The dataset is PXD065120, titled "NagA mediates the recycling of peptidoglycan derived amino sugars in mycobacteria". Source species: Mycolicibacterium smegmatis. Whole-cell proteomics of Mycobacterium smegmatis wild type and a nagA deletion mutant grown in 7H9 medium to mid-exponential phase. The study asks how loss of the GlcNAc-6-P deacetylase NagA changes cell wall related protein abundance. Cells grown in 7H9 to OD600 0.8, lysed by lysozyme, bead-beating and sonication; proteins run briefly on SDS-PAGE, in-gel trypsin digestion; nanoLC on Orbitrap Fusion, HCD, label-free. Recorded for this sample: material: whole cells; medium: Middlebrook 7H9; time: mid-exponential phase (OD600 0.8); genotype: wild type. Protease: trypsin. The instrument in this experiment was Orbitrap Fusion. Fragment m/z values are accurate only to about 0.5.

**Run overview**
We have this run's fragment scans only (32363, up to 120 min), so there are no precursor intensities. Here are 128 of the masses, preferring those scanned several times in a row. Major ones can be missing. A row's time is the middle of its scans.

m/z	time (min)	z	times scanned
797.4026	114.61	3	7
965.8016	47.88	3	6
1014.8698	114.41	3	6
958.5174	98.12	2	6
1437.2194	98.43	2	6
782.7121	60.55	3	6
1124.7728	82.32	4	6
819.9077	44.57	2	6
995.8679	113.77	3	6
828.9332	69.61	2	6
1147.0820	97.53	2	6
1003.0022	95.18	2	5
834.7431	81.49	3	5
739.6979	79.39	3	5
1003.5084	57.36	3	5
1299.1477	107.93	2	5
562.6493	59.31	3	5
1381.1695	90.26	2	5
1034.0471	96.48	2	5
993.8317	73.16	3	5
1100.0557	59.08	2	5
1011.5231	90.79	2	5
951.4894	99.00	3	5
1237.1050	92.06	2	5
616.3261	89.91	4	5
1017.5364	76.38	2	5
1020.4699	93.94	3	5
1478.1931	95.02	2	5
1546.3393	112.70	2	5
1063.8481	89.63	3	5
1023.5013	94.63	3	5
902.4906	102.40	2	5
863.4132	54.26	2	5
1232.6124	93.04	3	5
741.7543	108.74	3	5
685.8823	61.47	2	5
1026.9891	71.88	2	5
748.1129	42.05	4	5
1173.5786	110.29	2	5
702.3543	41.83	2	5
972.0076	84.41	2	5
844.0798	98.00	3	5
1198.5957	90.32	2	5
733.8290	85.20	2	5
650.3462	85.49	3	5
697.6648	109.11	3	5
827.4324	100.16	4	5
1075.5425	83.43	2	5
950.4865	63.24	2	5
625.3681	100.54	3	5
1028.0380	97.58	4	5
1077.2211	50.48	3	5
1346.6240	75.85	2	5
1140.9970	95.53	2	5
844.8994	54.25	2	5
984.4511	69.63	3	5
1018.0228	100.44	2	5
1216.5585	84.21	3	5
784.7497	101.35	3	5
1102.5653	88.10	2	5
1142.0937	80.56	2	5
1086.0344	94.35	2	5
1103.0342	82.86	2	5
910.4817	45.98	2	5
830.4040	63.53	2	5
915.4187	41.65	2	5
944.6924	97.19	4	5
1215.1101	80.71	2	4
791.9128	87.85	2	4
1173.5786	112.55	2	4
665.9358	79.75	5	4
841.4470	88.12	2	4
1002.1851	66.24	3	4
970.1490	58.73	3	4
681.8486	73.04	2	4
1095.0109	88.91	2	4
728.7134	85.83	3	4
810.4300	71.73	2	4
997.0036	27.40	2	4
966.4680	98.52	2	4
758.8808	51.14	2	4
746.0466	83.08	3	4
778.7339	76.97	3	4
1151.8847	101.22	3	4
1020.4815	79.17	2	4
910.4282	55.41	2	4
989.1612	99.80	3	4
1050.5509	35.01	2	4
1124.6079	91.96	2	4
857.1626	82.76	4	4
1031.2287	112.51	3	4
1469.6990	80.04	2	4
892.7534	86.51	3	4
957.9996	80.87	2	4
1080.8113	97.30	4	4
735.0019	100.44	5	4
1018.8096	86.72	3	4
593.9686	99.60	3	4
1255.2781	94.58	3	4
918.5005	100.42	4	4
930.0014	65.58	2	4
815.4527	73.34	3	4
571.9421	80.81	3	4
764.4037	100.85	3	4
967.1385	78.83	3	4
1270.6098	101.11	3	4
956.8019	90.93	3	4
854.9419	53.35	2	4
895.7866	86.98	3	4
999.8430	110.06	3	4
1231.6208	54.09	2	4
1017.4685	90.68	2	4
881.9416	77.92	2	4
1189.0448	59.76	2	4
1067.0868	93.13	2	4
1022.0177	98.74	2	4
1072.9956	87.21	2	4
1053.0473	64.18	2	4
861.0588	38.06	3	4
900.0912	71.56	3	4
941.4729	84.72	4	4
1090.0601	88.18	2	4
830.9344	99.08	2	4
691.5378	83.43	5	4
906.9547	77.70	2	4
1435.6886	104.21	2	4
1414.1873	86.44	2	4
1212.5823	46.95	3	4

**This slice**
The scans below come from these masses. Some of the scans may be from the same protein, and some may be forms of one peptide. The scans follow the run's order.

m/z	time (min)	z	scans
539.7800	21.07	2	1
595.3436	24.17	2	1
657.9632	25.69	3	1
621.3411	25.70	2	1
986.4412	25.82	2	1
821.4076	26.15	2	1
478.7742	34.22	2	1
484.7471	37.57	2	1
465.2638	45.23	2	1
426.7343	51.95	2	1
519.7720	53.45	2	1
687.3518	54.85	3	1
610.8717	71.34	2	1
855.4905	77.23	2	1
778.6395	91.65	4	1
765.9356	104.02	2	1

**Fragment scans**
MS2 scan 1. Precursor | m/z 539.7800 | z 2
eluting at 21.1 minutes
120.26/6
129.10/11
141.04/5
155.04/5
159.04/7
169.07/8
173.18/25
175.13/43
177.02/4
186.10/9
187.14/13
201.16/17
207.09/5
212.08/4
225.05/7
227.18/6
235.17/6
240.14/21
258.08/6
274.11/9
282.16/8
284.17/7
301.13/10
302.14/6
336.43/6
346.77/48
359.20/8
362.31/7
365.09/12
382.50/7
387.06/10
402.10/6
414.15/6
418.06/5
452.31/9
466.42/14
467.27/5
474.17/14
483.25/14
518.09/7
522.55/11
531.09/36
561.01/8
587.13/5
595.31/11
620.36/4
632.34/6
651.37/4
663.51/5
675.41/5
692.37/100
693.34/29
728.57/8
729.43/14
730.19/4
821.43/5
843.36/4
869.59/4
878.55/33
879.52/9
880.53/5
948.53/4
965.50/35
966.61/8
Call: LSGEPEYKR
Conf.: 99%
From: Steroid C26-monooxygenase (MSMEG_6312, A0R5U2)
Fragment matches: 173.18 = a2, 175.13 = y1, 201.16 = b2, 240.14 = b3-H2O, 258.08 = b3, 346.77 = y5++, 359.20 = a4, 387.06 = b4, 466.42 = y3, 467.27 = y3 13C, 483.25 = y8++, 531.09 = prec-H2O++, 595.31 = y4, 675.41 = y5-NH3, 692.37 = y5, 693.34 = y5 13C, 821.43 = y6, 878.55 = y7, 879.52 = y7 13C, 948.53 = y8-NH3, 965.50 = y8, 966.61 = y8 13C

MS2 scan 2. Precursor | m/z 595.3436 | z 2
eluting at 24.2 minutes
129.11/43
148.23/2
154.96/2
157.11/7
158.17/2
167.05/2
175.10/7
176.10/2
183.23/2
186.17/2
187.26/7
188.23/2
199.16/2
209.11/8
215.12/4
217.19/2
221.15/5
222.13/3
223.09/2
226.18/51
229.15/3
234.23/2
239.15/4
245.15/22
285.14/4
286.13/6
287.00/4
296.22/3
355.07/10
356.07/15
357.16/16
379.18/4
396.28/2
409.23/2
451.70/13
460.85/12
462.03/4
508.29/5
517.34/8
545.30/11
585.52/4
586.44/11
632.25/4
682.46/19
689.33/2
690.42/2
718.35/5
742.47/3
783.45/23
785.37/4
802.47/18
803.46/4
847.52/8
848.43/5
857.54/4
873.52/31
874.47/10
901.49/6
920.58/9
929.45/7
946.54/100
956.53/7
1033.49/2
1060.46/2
Call: GVLHTHGTLVR
Conf.: 99%
From: AMP-binding enzyme (MSMEG_3468, A0QXY3)
Fragment matches: 129.11 = a2, 175.10 = y1, 379.18 = a4, 451.70 = y8-H2O++, 460.85 = y8++, 508.29 = b5, 517.34 = y9++, 545.30 = y5, 586.44 = prec-H2O++, 682.46 = y6, 783.45 = y7, 785.37 = b8-H2O, 803.46 = b8, 920.58 = y8

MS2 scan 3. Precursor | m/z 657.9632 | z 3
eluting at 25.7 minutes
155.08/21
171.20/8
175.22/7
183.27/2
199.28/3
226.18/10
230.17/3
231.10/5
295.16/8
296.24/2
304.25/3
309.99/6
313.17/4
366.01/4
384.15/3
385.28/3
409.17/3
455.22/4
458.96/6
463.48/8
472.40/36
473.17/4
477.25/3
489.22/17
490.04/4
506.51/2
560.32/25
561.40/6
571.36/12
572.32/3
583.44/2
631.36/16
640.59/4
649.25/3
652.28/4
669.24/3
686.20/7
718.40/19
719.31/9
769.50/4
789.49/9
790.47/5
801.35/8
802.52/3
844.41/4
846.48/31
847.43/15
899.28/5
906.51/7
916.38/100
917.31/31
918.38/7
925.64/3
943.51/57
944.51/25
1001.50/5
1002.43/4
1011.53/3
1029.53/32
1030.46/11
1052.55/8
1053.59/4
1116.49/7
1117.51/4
Call: RGGGGGEDDDLPGASAAGQER
Conf.: 99%
From: Prokaryotic ubiquitin-like protein Pup (pup, A0QZ48)
Fragment matches: 175.22 = y1, 304.25 = y2, 385.28 = b5, 458.96 = b10++, 463.48 = y10-H2O++, 472.40 = y10++, 489.22 = y4, 490.04 = y4 13C, 560.32 = y5, 561.40 = y5 13C, 571.36 = b7, 572.32 = b7 13C, 631.36 = y6, 718.40 = y7, 719.31 = y7 13C, 789.49 = y8, 790.47 = y8 13C, 801.35 = b9, 802.52 = b9 13C, 846.48 = y9, 847.43 = y9 13C, 916.38 = b10, 917.31 = b10 13C, 943.51 = y10, 944.51 = y10 13C, 1029.53 = b11, 1030.46 = b11 13C

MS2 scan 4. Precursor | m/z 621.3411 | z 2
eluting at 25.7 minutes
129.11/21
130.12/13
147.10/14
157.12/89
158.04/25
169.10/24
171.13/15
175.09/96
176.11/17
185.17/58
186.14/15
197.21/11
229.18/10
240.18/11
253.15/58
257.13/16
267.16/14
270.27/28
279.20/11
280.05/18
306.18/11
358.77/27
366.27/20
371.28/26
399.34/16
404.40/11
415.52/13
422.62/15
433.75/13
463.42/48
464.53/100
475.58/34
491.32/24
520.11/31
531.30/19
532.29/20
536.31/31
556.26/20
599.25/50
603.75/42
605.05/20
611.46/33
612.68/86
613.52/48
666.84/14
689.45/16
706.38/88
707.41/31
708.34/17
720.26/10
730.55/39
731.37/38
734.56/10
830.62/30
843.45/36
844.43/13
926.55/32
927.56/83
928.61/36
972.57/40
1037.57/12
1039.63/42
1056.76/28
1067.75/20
Call: LREHPTFSVR
Conf.: 99%
From: AMP-binding enzyme (MSMEG_3468, A0QXY3)
Fragment matches: 157.12 = y1-H2O, 175.09 = y1, 253.15 = b2-NH3, 257.13 = y2-NH3, 270.27 = b2, 371.28 = a3, 399.34 = b3, 491.32 = y4-NH3, 536.31 = b4, 612.68 = prec-H2O++, 706.38 = y6, 707.41 = y6 13C, 843.45 = y7, 844.43 = y7 13C, 972.57 = y8

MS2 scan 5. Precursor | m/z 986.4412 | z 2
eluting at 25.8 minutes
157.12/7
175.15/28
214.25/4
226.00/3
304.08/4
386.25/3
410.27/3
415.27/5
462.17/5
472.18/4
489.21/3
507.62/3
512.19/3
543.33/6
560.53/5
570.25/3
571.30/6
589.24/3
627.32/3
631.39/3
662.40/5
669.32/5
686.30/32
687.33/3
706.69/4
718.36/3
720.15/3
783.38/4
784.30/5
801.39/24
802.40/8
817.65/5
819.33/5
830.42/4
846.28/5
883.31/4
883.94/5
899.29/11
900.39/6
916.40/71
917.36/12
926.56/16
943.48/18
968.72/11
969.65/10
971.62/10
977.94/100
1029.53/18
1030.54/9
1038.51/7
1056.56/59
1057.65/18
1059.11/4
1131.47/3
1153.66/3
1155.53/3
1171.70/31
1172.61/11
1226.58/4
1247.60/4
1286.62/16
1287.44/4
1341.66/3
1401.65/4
The same neutral mass as scan 3, at another charge and at about the same time. The peaks in common include that scan's b10, b11, y1, y2, y4, y6, y7 and y10.
Call: RGGGGGEDDDLPGASAAGQER
Conf.: 99%
From: Prokaryotic ubiquitin-like protein Pup (pup, A0QZ48)
Fragment matches: 157.12 = y1-H2O, 175.15 = y1, 214.25 = b2, 304.08 = y2, 415.27 = y3-NH3, 489.21 = y4, 571.30 = b7, 631.39 = y6, 669.32 = b8-NH3, 686.30 = b8, 687.33 = b8 13C, 718.36 = y7, 783.38 = b9-H2O, 784.30 = b9-NH3, 801.39 = b9, 802.40 = b9 13C, 916.40 = b10, 917.36 = b10 13C, 926.56 = y10-NH3, 943.48 = y10, 1029.53 = b11, 1030.54 = b11 13C, 1038.51 = y11-H2O, 1056.56 = y11, 1057.65 = y11 13C, 1153.66 = y12-H2O, 1155.53 = a13, 1171.70 = y12, 1172.61 = y12 13C, 1226.58 = a14, 1286.62 = y13, 1287.44 = y13 13C, 1341.66 = b15, 1401.65 = y14

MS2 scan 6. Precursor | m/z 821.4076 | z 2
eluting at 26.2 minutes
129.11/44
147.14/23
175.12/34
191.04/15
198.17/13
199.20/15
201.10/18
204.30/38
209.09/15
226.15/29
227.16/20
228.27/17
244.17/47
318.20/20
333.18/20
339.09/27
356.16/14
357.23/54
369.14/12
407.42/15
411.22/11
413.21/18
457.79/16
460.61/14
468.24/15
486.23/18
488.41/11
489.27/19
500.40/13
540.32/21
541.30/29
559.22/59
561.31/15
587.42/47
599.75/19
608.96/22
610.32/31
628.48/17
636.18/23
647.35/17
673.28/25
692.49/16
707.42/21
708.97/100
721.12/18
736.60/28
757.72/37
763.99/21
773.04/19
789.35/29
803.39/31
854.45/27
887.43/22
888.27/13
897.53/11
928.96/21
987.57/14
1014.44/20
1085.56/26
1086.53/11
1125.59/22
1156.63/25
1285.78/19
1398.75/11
Call: DKIEAAVNQNPEEGK
Conf.: 99%
From: Trehalose-6-phosphate synthase (otsA, A0R4M9)
Fragment matches: 129.11 = y1-H2O, 147.14 = y1, 204.30 = y2, 226.15 = b2-H2O, 244.17 = b2, 333.18 = y3, 357.23 = b3, 468.24 = b4-H2O, 486.23 = b4, 540.32 = b5-NH3, 541.30 = y5-H2O, 559.22 = y5, 610.32 = b6-H2O, 628.48 = b6, 673.28 = y6, 763.99 = y14++, 1014.44 = y9, 1085.56 = y10, 1086.53 = y10 13C, 1156.63 = y11, 1285.78 = y12, 1398.75 = y13

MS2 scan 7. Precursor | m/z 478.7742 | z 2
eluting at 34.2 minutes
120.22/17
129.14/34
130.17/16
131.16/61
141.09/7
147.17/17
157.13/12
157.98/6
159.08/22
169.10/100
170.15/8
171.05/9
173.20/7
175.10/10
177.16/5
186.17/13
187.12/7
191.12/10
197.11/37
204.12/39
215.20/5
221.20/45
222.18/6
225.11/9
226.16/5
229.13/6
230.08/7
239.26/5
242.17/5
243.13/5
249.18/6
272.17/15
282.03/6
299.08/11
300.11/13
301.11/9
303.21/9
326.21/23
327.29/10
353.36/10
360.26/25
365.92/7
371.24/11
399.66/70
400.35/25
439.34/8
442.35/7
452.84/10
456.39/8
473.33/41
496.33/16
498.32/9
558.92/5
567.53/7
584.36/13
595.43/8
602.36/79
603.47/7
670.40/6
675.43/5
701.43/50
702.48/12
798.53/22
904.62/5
Call: SAPVELGVGK
Conf.: 99%
From: DUF4007 domain-containing protein (MSMEG_1243, A0QRU6)
Fragment matches: 129.14 = y1-H2O, 131.16 = a2, 141.09 = b2-H2O, 147.17 = y1, 159.08 = b2, 186.17 = y2-H2O, 204.12 = y2, 303.21 = y3, 360.26 = y4, 399.66 = y8++, 473.33 = y5, 584.36 = y6-H2O, 602.36 = y6, 603.47 = y6 13C, 701.43 = y7, 702.48 = y7 13C, 798.53 = y8

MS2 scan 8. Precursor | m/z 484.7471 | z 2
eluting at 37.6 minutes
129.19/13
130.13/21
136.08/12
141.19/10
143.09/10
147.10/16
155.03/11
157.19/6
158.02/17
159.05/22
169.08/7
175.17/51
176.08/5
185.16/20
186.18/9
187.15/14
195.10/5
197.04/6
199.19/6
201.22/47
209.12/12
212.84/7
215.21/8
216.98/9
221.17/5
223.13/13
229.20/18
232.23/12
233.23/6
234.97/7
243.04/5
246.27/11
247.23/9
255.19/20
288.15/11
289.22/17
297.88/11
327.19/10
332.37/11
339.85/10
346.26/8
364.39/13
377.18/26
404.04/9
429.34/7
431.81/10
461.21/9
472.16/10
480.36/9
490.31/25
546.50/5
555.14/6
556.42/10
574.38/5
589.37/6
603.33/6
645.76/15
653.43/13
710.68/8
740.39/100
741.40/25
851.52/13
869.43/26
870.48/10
Call: VESYIAMR
Conf.: 99%
From: Trehalose-6-phosphate synthase (otsA, A0R4M9)
Fragment matches: 136.08 = immonium Y, 157.19 = y1-H2O, 175.17 = y1, 201.22 = a2, 229.20 = b2, 288.15 = a3 or y2-H2O, 327.19 = y5++, 377.18 = y3, 461.21 = b4-H2O, 490.31 = y4, 574.38 = b5-H2O, 653.43 = y5, 740.39 = y6, 741.40 = y6 13C, 869.43 = y7, 870.48 = y7 13C

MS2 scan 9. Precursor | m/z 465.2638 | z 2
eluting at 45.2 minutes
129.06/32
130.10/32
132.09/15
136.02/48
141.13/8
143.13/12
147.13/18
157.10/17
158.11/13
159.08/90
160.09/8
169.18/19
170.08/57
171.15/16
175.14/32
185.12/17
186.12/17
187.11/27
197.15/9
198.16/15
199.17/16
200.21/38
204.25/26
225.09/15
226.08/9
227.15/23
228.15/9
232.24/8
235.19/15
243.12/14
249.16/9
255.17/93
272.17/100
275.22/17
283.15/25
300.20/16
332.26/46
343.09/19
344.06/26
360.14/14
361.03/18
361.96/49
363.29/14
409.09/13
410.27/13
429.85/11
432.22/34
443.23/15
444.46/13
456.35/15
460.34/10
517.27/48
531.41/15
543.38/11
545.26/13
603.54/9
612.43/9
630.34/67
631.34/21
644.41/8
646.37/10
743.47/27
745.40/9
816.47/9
Call: WLLGQGAGK
Conf.: 99%
From: AMP-binding enzyme (MSMEG_3468, A0QXY3)
Fragment matches: 129.06 = y1-H2O, 147.13 = y1, 186.12 = y2-H2O, 187.11 = y2-NH3, 204.25 = y2, 272.17 = a2, 275.22 = y3, 300.20 = b2, 332.26 = y4, 443.23 = y5-NH3, 456.35 = prec-H2O++, 460.34 = y5, 517.27 = y6, 630.34 = y7, 631.34 = y7 13C, 743.47 = y8

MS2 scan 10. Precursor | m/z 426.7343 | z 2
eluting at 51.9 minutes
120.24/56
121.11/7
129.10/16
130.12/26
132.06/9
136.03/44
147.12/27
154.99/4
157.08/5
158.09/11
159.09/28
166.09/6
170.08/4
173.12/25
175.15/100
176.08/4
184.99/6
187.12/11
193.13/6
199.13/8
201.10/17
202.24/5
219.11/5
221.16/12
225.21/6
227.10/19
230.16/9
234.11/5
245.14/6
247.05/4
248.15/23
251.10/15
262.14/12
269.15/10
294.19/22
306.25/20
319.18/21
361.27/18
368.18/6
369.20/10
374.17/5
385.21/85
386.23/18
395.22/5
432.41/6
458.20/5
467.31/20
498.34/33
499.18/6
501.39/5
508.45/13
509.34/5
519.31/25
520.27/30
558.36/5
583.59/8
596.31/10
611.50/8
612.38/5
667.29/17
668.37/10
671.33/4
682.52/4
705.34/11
Call: FWSLATK
Conf.: 99%
From: DUF4007 domain-containing protein (MSMEG_1243, A0QRU6)
Fragment matches: 129.10 = y1-H2O, 130.12 = y1-NH3, 147.12 = y1, 159.09 = immonium W, 230.16 = y2-H2O, 248.15 = y2, 306.25 = a2, 319.18 = y3, 432.41 = y4, 501.39 = y5-H2O, 519.31 = y5, 705.34 = y6

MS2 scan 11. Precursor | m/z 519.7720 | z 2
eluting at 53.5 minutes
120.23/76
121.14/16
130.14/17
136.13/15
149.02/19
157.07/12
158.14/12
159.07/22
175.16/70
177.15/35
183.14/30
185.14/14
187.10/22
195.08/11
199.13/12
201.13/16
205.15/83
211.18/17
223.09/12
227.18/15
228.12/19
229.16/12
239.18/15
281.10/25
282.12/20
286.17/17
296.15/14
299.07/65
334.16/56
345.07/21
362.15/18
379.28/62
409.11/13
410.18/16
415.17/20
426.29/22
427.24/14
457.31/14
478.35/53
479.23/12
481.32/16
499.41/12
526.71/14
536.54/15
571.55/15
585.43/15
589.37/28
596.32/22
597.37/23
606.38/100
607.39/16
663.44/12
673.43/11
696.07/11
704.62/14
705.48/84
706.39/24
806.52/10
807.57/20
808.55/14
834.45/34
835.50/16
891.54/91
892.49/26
Call: FGEVQVGFR
Conf.: 99%
From: Trehalose-6-phosphate synthase (otsA, A0R4M9)
Fragment matches: 175.16 = y1, 177.15 = a2, 187.10 = b2-H2O, 205.15 = b2, 334.16 = b3, 379.28 = y3, 415.17 = b4-H2O, 478.35 = y4, 479.23 = y4 13C, 589.37 = y5-NH3, 606.38 = y5, 607.39 = y5 13C, 705.48 = y6, 706.39 = y6 13C, 834.45 = y7, 835.50 = y7 13C, 891.54 = y8, 892.49 = y8 13C

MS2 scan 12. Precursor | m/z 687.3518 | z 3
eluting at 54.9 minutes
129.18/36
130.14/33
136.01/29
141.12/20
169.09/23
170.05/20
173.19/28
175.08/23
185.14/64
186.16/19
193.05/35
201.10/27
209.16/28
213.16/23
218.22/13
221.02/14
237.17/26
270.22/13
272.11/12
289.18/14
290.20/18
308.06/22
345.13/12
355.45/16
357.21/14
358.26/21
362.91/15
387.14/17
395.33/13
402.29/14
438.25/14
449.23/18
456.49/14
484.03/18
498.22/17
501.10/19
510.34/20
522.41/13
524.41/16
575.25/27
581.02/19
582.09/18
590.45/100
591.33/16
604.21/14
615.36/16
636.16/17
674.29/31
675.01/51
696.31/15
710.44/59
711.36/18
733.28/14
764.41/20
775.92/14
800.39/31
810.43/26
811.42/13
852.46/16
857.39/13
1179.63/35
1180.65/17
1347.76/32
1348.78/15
Call: IVDDNGVPAPDGTVGELHVR
Conf.: 90%
From: AMP-binding enzyme (MSMEG_3468, A0QXY3)
Fragment matches: 175.08 = y1, 185.14 = a2, 213.16 = b2, 524.41 = y4, 590.45 = y11++, 674.29 = y13++, 696.31 = b7-NH3, 710.44 = y6, 711.36 = y6 13C, 810.43 = b8, 811.42 = b8 13C, 1179.63 = y11, 1180.65 = y11 13C, 1347.76 = y13, 1348.78 = y13 13C

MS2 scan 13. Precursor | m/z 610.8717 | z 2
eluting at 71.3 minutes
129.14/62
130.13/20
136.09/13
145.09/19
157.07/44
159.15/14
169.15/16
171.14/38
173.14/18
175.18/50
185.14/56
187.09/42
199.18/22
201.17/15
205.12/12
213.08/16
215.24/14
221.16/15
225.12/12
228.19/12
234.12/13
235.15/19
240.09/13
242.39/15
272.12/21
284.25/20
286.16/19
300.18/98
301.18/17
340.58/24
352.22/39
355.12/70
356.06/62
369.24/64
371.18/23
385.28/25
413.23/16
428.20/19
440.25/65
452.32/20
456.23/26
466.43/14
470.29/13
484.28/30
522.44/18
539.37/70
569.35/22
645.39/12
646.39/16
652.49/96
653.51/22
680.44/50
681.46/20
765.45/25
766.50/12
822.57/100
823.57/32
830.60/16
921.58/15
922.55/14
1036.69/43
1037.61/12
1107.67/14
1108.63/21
Call: LADVGILVAPPR
Conf.: 99%
From: AMP-binding enzyme (MSMEG_3468, A0QXY3)
Fragment matches: 157.07 = a2 or y1-H2O, 175.18 = y1, 185.14 = b2, 272.12 = y2 or a3, 300.18 = b3, 352.22 = y3-NH3, 369.24 = y3, 371.18 = a4, 428.20 = a5, 440.25 = y4, 456.23 = b5, 539.37 = y5, 569.35 = b6, 652.49 = y6, 653.51 = y6 13C, 765.45 = y7, 766.50 = y7 13C, 822.57 = y8, 823.57 = y8 13C, 921.58 = y9, 1036.69 = y10, 1037.61 = y10 13C, 1107.67 = y11

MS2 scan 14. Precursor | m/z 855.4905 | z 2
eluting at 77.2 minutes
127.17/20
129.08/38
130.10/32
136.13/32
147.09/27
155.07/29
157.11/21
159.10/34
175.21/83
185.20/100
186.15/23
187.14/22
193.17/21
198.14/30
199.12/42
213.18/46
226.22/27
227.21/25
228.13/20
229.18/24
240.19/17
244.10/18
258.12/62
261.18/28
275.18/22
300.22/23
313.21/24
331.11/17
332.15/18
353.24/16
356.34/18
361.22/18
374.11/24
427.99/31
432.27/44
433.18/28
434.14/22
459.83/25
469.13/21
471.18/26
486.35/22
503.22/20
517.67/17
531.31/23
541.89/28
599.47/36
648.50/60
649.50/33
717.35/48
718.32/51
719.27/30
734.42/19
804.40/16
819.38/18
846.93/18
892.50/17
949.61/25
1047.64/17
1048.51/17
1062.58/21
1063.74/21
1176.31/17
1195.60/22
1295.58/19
Call: GPVFLVQHALPYLQK
Conf.: 90%
From: Dehydrogenase/reductase SDR family protein member 4 (MSMEG_1740, A0QT73)
Fragment matches: 127.17 = a2, 129.08 = y1-H2O, 136.13 = immonium Y, 147.09 = y1, 155.07 = b2, 226.22 = a3, 275.18 = y2, 486.35 = a5, 648.50 = y5, 649.50 = y5 13C, 718.32 = b13++, 949.61 = b9, 1062.58 = b10

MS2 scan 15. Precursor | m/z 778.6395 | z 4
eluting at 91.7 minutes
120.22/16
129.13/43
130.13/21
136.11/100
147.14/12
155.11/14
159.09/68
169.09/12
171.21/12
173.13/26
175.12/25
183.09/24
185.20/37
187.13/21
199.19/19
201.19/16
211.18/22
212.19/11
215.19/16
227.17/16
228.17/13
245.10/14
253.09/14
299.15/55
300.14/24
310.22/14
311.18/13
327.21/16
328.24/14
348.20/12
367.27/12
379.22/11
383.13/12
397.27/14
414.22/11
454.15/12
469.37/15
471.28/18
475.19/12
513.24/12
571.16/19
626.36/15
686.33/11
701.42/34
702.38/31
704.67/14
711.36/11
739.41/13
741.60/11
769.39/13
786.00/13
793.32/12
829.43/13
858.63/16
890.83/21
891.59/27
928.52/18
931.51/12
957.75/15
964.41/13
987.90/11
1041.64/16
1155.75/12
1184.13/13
Call: YYEGFSNATLWPLYHDLIVKPEYHR
Conf.: 90%
From: Trehalose-6-phosphate synthase (otsA, A0R4M9)
Fragment matches: 120.22 = immonium F, 136.11 = immonium Y, 159.09 = immonium W, 175.12 = y1, 299.15 = a2, 327.21 = b2, 475.19 = y3, 513.24 = b4, 701.42 = y5, 829.43 = y6, 890.83 = y14++, 928.52 = y7, 1041.64 = y8

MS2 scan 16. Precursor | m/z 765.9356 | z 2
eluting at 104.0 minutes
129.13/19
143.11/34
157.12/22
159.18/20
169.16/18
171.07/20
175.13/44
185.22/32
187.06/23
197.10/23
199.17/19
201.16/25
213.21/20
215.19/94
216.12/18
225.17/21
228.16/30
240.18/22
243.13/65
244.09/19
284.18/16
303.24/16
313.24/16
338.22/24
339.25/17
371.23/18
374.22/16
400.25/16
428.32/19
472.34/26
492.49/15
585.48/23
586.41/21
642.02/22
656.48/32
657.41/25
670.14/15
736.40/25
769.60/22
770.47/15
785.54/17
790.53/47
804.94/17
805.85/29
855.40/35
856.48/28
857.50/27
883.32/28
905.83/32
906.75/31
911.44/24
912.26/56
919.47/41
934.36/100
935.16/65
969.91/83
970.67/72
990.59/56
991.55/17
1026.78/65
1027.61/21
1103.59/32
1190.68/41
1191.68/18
Call: GIGLSLAEGFVLAGAR
Conf.: 99%
From: Dehydrogenase/reductase SDR family protein member 4 (MSMEG_1740, A0QT73)
Fragment matches: 143.11 = a2, 157.12 = y1-H2O, 171.07 = b2, 175.13 = y1, 228.16 = b3, 303.24 = y3, 313.24 = a4, 374.22 = y4, 400.25 = a5, 428.32 = b5, 586.41 = y6, 790.53 = y8, 919.47 = y9, 990.59 = y10, 991.55 = y10 13C, 1103.59 = y11, 1190.68 = y12, 1191.68 = y12 13C

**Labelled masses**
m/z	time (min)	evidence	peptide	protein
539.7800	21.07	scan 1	LSGEPEYKR	Steroid C26-monooxygenase (A0R5U2)
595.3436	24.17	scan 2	GVLHTHGTLVR	AMP-binding enzyme (A0QXY3)
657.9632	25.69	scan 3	RGGGGGEDDDLPGASAAGQER	pup
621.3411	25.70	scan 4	LREHPTFSVR	AMP-binding enzyme (A0QXY3)
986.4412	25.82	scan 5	RGGGGGEDDDLPGASAAGQER	pup
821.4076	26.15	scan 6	DKIEAAVNQNPEEGK	otsA
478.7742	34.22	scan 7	SAPVELGVGK	DUF4007 domain-containing protein (A0QRU6)
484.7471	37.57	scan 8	VESYIAMR	otsA
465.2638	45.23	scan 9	WLLGQGAGK	AMP-binding enzyme (A0QXY3)
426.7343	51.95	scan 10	FWSLATK	DUF4007 domain-containing protein (A0QRU6)
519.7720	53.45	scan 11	FGEVQVGFR	otsA
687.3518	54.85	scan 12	IVDDNGVPAPDGTVGELHVR	AMP-binding enzyme (A0QXY3)
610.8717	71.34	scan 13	LADVGILVAPPR	AMP-binding enzyme (A0QXY3)
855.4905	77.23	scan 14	GPVFLVQHALPYLQK	Dehydrogenase/reductase SDR family protein member 4 (A0QT73)
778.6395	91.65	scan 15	YYEGFSNATLWPLYHDLIVKPEYHR	otsA
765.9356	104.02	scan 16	GIGLSLAEGFVLAGAR	Dehydrogenase/reductase SDR family protein member 4 (A0QT73)

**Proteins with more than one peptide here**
- Scans 2, 4, 9, 12 and 13: 5 peptides of AMP-binding enzyme (MSMEG_3468, A0QXY3). These scans cover residues 47-55, 101-112, 199-209, 288-297 and 341-360 of its 518 residues.
- Scans 6, 8, 11 and 15: 4 peptides of Trehalose-6-phosphate synthase (otsA, A0R4M9). These scans cover residues 93-117, 234-242, 331-338 and 437-451 of its 503 residues.
- Scans 7 and 10: 2 peptides of DUF4007 domain-containing protein (MSMEG_1243, A0QRU6). These scans cover residues 42-51 and 59-65 of its 357 residues.
- Scans 14 and 16: 2 peptides of Dehydrogenase/reductase SDR family protein member 4 (MSMEG_1740, A0QT73). These scans cover residues 25-40 and 125-139 of its 256 residues.